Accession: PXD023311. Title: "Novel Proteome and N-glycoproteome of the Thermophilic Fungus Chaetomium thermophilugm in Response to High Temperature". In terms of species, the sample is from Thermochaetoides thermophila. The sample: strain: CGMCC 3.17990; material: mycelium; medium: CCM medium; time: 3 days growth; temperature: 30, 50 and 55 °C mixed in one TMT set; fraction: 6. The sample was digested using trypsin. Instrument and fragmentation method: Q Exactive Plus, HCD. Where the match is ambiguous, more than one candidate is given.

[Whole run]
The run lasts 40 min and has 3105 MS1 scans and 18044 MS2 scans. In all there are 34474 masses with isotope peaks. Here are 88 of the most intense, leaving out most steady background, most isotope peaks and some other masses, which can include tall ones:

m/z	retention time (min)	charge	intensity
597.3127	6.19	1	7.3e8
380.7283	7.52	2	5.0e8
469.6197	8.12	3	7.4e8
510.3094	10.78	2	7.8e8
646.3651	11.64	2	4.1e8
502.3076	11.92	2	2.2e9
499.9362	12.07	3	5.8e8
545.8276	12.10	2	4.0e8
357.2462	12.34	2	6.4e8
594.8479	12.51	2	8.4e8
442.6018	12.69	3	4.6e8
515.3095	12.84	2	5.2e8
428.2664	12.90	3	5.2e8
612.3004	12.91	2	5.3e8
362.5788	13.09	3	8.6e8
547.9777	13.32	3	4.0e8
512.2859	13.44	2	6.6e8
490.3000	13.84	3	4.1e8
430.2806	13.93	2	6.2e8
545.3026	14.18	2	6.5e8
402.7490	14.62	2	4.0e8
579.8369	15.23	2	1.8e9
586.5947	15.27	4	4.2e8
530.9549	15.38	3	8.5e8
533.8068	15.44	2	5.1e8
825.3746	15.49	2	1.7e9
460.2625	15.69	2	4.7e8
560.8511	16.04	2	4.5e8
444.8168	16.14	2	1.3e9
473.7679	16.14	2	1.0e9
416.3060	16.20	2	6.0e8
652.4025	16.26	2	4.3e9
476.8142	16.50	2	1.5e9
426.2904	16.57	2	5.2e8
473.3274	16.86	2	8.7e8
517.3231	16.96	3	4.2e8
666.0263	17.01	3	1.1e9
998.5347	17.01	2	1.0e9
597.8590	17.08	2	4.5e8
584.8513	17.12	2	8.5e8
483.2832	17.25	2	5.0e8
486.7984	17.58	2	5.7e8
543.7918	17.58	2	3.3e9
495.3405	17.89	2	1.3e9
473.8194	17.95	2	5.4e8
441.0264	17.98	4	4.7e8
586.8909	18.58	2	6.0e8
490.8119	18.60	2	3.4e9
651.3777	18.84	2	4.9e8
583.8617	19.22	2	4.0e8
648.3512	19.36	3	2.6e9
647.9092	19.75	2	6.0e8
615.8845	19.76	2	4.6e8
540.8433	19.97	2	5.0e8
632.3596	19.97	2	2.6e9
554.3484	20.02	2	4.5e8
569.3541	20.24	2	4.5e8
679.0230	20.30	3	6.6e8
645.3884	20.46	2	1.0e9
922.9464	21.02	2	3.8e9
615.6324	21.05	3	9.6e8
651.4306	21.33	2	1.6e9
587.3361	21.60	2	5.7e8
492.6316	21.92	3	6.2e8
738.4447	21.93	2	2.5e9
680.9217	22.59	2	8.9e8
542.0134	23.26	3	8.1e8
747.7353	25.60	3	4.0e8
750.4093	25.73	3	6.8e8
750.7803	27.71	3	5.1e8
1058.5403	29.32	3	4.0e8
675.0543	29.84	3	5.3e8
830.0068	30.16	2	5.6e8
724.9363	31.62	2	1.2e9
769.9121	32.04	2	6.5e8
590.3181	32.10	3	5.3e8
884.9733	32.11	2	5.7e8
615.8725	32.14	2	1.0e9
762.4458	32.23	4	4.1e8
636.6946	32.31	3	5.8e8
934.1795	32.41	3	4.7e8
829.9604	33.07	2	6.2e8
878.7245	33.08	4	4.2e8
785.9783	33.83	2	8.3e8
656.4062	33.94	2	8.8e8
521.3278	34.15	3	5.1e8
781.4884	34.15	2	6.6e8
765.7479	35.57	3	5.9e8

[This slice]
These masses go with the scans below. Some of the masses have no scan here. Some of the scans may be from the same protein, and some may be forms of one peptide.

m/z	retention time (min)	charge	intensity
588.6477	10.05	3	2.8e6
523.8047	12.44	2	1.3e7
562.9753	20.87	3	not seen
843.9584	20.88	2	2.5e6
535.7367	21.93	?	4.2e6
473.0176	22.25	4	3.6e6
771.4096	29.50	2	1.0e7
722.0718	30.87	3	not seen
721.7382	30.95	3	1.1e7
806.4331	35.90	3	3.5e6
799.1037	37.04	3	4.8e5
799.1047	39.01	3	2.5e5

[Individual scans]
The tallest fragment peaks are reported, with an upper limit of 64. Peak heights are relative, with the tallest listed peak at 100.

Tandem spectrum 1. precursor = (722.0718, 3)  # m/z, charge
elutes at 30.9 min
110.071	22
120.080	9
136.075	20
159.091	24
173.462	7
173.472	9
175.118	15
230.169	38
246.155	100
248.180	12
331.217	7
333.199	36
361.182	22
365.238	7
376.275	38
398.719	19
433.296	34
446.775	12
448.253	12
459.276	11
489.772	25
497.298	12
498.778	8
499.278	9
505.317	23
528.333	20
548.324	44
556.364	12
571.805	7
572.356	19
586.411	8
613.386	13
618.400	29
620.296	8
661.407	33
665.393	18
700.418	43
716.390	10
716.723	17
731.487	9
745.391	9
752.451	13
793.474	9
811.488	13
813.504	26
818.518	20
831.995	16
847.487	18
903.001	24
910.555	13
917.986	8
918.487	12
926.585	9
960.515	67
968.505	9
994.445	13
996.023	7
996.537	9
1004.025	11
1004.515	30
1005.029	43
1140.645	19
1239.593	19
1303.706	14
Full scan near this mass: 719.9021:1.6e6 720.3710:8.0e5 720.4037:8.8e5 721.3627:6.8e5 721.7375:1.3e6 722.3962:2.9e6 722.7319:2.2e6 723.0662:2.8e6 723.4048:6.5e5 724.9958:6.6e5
Peak assignments: imm(H) 110.071, imm(Y) 136.075, imm(W) 159.091, whole tag 230.169, b4++ 333.199, y1 376.275, b5++ 398.719, b6++ 448.253, b7-H2O++ 489.772, b7++ 498.778, b7++ iso1 499.278, y2 505.317, b3 528.333, y3 618.400, b4 665.393, y4 731.487, y5 818.518
Potential peptides: {"(+229.16)-AVQHMVTYWSILEK(+229.16) at M+1": "secure"}

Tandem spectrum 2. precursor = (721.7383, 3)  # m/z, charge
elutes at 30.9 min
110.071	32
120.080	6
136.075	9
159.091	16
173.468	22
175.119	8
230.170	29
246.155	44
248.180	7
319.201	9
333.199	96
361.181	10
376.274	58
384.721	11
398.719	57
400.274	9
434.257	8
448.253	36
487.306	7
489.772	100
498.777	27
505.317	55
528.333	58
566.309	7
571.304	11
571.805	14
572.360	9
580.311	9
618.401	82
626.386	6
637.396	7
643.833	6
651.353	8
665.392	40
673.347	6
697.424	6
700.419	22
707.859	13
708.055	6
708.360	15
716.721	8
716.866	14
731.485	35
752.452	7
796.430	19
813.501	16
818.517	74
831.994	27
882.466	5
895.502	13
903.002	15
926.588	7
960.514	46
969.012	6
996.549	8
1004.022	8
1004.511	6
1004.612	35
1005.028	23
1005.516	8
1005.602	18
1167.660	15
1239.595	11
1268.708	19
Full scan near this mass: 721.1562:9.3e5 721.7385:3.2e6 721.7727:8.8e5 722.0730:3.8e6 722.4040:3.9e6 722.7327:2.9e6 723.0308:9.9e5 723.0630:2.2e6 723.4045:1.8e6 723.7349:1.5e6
Peak assignments: imm(H) 110.071, imm(Y) 136.075, imm(W) 159.091, whole tag 230.170, b4++ 333.199, y1 376.274, b5++ 398.719, b2 400.274, b6++ 448.253, y2-H2O 487.306, b7-H2O++ 489.772, b7++ 498.777, y2 505.317, b3 528.333, b8-H2O++ 571.304, b8-H2O++ iso1 571.805, b8++ 580.311, y3 618.401, a4 637.396, b4 665.392, b9++ 673.347, b10-H2O++ 707.859, b10-H2O++ iso1 708.360, b10++ 716.866, y4 731.485, b5 796.430, y5 818.517, y12++ 882.466, b6 895.502, b7 996.549, y7 1167.660, y8 1268.708
Potential peptides: {"(+229.16)-AVQHMVTYWSILEK(+229.16)": "secure"}

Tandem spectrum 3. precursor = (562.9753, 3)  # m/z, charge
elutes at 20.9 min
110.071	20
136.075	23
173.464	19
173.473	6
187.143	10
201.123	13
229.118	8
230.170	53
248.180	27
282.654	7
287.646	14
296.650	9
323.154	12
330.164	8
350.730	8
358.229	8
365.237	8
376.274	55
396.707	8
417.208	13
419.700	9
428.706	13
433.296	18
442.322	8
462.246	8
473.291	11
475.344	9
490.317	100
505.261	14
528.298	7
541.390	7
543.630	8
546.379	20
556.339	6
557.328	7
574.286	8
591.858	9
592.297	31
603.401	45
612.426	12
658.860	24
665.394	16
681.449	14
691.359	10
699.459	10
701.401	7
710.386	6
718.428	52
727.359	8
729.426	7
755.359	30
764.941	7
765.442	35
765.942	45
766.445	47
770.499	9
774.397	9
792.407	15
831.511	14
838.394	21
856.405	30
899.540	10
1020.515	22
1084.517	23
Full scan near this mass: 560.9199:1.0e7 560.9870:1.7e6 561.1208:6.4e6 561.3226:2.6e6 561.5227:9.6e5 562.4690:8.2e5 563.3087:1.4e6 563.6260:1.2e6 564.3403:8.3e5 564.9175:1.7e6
Peak assignments: imm(Y) 136.075, LD-CO internal 201.123, LD internal 229.118, whole tag 230.170, TLD internal 330.164, y1 376.274, y2-NH3 473.291, y2 490.317, b2 505.261, b3-CH4SO 528.298, b3-H2O 574.286, b3 592.297, y3 603.401, b4-CH4SO 691.359, y4-NH3 701.401, y4 718.428, a4 727.359, b4 755.359, b5-CH4SO 792.407, y5 831.511, b5-H2O 838.394, b5 856.405, b7-CH4SO 1020.515, b7 1084.517
Potential peptides: {"(+229.16)-M(+15.99)QSYTLDLNK(+229.16)": "secure"}

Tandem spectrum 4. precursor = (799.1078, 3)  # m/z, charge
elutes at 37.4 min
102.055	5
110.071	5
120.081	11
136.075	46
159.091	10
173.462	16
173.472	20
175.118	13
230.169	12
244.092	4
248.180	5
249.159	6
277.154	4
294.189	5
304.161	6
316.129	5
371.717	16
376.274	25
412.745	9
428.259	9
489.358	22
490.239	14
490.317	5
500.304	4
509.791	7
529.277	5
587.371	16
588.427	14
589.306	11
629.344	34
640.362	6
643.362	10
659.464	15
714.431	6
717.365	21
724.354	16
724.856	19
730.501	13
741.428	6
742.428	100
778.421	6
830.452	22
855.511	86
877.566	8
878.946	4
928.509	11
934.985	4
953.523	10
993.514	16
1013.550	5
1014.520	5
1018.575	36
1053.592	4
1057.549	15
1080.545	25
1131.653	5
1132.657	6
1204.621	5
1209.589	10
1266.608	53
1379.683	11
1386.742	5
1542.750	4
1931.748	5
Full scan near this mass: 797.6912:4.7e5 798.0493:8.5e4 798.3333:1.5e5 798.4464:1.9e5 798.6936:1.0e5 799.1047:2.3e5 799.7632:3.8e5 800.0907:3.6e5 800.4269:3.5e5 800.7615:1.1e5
Peak assignments: imm(E) 102.055, imm(F) 120.081, imm(W) 159.091, whole tag 230.169, y1 376.274, y2 489.358, y3 588.427, b4 643.362, y4 659.464, a5 714.431, y5 730.501, b5 742.428, y6 877.566, b6 928.509, y15-NH3++ 953.523, b7 1057.549, b8 1204.621
Potential peptides: {"(+229.16)-DQVAVWEFNEAFAAVIK(+229.16)": "secure"}
Probable co-eluting peptide: (+229.16)-AQAELLYLGESYLQVWER (3+), giving y1 175.118, y2 304.161, y3 490.239, b3 500.304, y4 589.306, b4 629.344, y5 717.365, y6 830.452, b6 855.511, y7 993.514, b7 1018.575, y8 1080.545, b8 1131.653, y9 1209.589, y10 1266.608, y11 1379.683, y12 1542.750

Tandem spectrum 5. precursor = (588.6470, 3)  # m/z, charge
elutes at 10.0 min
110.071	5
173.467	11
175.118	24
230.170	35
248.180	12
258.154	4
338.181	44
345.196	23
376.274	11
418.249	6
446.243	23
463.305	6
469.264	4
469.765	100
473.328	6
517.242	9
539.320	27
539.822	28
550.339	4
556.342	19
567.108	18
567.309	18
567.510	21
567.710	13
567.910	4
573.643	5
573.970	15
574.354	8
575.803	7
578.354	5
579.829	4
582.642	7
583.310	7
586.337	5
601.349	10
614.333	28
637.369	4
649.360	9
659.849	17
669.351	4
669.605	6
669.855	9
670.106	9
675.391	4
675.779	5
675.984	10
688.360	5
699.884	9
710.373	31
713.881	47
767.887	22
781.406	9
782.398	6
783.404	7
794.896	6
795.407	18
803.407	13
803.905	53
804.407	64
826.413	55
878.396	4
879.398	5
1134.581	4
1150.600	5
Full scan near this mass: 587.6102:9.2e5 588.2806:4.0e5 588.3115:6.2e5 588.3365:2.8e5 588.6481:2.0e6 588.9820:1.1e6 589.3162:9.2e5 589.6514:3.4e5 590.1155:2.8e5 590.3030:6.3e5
Peak assignments: y1 175.118, whole tag 230.170, y2 338.181, b1 345.196, a2 418.249, b2 446.243, y5++ 469.765, y7++ 575.803, parent-H2O+++ 582.642, a4 586.337, GK(+229.16)E(+57.02) internal 601.349, b4 614.333, y9++ 659.849, y10++ 710.373, b9++ 713.881, b10++ 795.407, b6 826.413, y7 1150.600
Potential peptides: {"(+229.16)-DTPAPDGK(+229.16)E(+57.02)YR": "uncertain"}

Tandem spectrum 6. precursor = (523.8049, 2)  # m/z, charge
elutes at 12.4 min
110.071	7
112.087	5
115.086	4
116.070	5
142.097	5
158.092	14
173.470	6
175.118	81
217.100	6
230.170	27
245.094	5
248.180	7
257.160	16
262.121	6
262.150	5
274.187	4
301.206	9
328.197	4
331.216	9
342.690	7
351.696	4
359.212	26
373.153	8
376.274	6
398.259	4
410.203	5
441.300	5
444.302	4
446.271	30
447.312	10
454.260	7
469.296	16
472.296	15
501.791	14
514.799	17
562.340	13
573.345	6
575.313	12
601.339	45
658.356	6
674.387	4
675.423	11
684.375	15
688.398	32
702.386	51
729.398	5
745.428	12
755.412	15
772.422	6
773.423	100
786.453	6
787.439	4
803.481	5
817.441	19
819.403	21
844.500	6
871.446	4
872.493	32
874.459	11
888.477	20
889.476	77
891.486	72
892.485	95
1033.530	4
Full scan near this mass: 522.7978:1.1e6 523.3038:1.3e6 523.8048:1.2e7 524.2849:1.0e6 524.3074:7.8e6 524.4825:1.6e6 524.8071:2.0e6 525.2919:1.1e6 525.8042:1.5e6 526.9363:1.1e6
Peak assignments: none made
Potential peptides: unidentified

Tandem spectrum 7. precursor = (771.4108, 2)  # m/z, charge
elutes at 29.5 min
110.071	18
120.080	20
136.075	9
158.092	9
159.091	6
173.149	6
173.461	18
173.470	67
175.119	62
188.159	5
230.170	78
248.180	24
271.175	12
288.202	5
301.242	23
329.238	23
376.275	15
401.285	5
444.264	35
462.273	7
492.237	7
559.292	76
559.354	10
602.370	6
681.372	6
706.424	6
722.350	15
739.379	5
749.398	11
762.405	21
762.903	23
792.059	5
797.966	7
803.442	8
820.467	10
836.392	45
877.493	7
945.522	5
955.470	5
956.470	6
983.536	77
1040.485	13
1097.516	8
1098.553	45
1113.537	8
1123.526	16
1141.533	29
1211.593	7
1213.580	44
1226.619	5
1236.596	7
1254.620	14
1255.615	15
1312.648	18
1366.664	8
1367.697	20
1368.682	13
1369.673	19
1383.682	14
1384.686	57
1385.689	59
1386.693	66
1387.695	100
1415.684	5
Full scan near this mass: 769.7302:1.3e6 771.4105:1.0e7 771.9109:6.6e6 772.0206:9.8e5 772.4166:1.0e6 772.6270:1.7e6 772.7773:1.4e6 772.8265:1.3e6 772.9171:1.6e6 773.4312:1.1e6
Peak assignments: imm(F) 120.080, imm(Y) 136.075, y1-NH3 158.092, y1 175.119, whole tag 230.170, y2-NH3 271.175, y2 288.202, a1 301.242, b1 329.238, y3 401.285, b2 444.264, b3 559.292, y5 559.354, y6 706.424, b4 722.350, parent-H2O++ 762.405, parent-NH3++ 762.903, y7-NH3 803.442, y7 820.467, b5 836.392, y8 983.536, b7 1040.485, y9 1098.553, a8 1113.537, b8-H2O 1123.526, b8 1141.533, y10 1213.580, a9 1226.619, b9-H2O 1236.596, b9 1254.620, b9 iso1 1255.615, b10 1367.697
Potential peptides: {"(+229.16)-VDDYNFGTLLR": "secure"}

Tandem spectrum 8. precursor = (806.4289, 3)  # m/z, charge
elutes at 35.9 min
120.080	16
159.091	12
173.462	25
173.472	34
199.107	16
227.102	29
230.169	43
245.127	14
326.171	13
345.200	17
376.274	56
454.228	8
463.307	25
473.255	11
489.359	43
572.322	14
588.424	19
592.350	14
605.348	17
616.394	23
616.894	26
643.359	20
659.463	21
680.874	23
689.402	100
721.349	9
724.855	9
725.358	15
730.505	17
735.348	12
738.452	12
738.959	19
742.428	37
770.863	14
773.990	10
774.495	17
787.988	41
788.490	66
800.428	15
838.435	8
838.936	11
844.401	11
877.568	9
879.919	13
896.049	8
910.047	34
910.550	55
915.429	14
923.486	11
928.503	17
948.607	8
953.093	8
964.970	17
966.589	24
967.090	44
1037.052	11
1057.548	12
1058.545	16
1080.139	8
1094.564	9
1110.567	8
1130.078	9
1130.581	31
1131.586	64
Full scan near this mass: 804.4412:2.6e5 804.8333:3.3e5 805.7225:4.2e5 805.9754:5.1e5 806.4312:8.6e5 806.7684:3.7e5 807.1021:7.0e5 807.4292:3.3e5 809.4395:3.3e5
Compared with scan 4, the neutral mass is about 21.96 Da heavier. Shared peaks include that scan's b6, b7, y1, y2, y3, y4, y5 and y6.
Peak assignments: imm(F) 120.080, imm(W) 159.091, whole tag 230.169, b1 345.200, y1 376.274, b2 473.255, y2 489.359, b3 572.322, y3 588.424, b4 643.359, y4 659.463, y10++ 680.874, y5 730.505, b5 742.428, parent-H2O+++ 800.428, y12++ 838.435, y12++ iso1 838.936, y6 877.568, y14++ 923.486, b6 928.503, y7 948.607, y16++ 1037.052, b7 1057.548, b7 iso1 1058.545
Potential peptides: {"(+229.16)-DQVAVWEFNEAFAAVIK(+229.16), carrying a sodium ion in place of a proton (+21.982 Da) at an undetermined site": "probable"}

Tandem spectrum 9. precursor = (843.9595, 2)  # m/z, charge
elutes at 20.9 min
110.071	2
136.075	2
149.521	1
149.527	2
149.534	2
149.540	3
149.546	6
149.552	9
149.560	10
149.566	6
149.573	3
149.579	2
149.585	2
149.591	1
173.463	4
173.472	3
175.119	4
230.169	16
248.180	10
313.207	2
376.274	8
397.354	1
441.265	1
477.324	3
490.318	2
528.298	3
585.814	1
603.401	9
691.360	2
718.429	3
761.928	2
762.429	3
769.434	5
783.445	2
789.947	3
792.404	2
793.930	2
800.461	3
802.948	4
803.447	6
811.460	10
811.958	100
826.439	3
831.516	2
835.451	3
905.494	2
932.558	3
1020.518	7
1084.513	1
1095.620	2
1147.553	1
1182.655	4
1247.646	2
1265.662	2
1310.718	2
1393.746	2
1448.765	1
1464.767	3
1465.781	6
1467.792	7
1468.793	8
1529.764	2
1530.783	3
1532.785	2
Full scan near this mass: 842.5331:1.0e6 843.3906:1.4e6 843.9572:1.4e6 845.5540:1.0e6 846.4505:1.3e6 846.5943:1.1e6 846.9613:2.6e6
Same neutral mass as scan 3, at another charge and at about the same time. The peaks in common include scan 3's b7, y1, y2, y3, y4 and y5.
Peak assignments: imm(Y) 136.075, whole tag 230.169, y1 376.274, b2-CH4SO 441.265, y2 490.318, b3-CH4SO 528.298, y3 603.401, b4-CH4SO 691.360, y4 718.429, b5-CH4SO 792.404, parent-CH4SO++ 811.958, y5 831.516, parent-NH3++ 835.451, b6-CH4SO 905.494, y6 932.558, b7-CH4SO 1020.518, b7 1084.513, y7 1095.620, y8 1182.655, b9-CH4SO 1247.646, y9 1310.718
Potential peptides: {"(+229.16)-M(+15.99)QSYTLDLNK(+229.16)": "probable"}

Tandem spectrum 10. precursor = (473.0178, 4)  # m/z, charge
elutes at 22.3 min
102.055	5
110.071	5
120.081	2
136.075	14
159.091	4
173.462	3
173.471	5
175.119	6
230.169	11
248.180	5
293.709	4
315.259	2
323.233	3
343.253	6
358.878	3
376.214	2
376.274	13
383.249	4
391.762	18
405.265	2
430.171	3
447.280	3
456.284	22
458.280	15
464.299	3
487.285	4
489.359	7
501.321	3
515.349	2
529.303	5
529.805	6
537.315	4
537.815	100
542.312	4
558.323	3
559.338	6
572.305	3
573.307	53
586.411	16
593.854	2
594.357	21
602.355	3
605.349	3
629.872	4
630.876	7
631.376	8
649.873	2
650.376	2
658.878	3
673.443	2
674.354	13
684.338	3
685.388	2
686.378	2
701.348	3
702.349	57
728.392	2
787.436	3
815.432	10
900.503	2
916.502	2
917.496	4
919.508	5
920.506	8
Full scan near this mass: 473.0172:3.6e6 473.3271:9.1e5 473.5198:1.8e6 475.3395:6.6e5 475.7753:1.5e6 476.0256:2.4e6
Peak assignments: imm(E) 102.055, imm(H) 110.071, imm(Y) 136.075, y1 175.119, whole tag 230.169, a1 315.259, y3++ 323.233, b1 343.253, y6+++ 358.878, y4-NH3++ 383.249, y4++ 391.762, YEH internal 430.171, y5-H2O++ 447.280, y5++ 456.284, b2 458.280, y2-NH3 515.349, y6-NH3++ 529.303, y6-NH3++ iso1 529.805, y6++ 537.815, b3 573.307, y7++ 594.357, y8-H2O++ 649.873, y8-H2O++ iso1 650.376, y8++ 658.878, a4 674.354, b4-H2O 684.338, b4 702.349, a5 787.436, b5 815.432
Potential peptides: {"(+229.16)-LDDEIYEHLK(+229.16)R": "secure"}

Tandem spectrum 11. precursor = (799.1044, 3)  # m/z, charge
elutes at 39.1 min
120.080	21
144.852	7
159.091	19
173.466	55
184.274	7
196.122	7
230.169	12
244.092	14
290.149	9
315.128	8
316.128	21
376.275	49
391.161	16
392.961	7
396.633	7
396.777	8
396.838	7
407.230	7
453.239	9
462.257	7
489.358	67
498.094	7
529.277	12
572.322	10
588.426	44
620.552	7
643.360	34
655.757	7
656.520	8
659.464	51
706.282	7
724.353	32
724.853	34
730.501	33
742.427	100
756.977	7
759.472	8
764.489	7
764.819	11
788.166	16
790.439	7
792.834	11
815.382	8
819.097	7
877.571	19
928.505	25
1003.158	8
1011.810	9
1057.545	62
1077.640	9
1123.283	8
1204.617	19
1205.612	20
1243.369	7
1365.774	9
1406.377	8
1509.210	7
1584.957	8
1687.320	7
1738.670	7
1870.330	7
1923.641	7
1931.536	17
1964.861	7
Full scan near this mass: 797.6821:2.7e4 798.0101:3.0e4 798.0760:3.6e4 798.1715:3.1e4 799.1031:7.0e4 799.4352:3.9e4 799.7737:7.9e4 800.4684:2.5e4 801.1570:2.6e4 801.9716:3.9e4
Same precursor as scan 4, but 2 min later. Recurring here: scan 4's b7, b8, y1, y2, y3, y4, y5 and y6.
Peak assignments: imm(F) 120.080, imm(W) 159.091, whole tag 230.169, NE internal 244.092, AFA internal 290.149, NEA internal 315.128, WE internal 316.128, y1 376.275, EFN internal 391.161, y2 489.358, b3 572.322, y3 588.426, b4 643.360, y4 659.464, y5 730.501, b5 742.427, y6 877.571, b6 928.505, b7 1057.545, y8 1077.640, b8 1204.617, b8 iso1 1205.612
Potential peptides: {"(+229.16)-DQVAVWEFNEAFAAVIK(+229.16)": "secure"}

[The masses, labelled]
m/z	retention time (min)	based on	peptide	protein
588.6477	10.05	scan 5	(+229.16)-DTPAPDGK(+229.16)E(+57.02)YR (uncertain)	Succinate dehydrogenase [ubiquinone] iron-sulfur subunit, mitochondrial (G0SBU7), if the peptide is right
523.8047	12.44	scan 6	not assigned	-
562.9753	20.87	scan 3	(+229.16)-M(+15.99)QSYTLDLNK(+229.16)	Succinate dehydrogenase [ubiquinone] iron-sulfur subunit, mitochondrial (G0SBU7)
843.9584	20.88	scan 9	(+229.16)-M(+15.99)QSYTLDLNK(+229.16)	Succinate dehydrogenase [ubiquinone] iron-sulfur subunit, mitochondrial (G0SBU7)
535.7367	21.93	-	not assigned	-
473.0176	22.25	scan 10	(+229.16)-LDDEIYEHLK(+229.16)R	Protein PBDC1 homolog (G0S2Q9)
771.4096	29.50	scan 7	(+229.16)-VDDYNFGTLLR	Protein PBDC1 homolog (G0S2Q9)
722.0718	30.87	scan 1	(+229.16)-AVQHMVTYWSILEK(+229.16) at M+1	Protein PBDC1 homolog (G0S2Q9)
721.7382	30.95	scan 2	(+229.16)-AVQHMVTYWSILEK(+229.16)	Protein PBDC1 homolog (G0S2Q9)
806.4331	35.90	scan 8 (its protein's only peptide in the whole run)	(+229.16)-DQVAVWEFNEAFAAVIK(+229.16) and a sodium ion in place of a proton (+21.982 Da), position not fixed by the fragments	acetyl-CoA C-acetyltransferase (G0S665) (rests on one peptide)
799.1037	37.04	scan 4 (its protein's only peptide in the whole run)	(+229.16)-DQVAVWEFNEAFAAVIK(+229.16)	acetyl-CoA C-acetyltransferase (G0S665) (rests on one peptide)
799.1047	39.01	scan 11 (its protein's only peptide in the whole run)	(+229.16)-DQVAVWEFNEAFAAVIK(+229.16)	acetyl-CoA C-acetyltransferase (G0S665) (rests on one peptide)

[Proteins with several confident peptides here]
- Scans 1, 2, 7 and 10: 3 peptides of Protein PBDC1 homolog (CTHT_0018130, G0S2Q9, Chaetomium thermophilum). These scans cover residues 28-41, 52-62 and 98-108 of its 161 residues.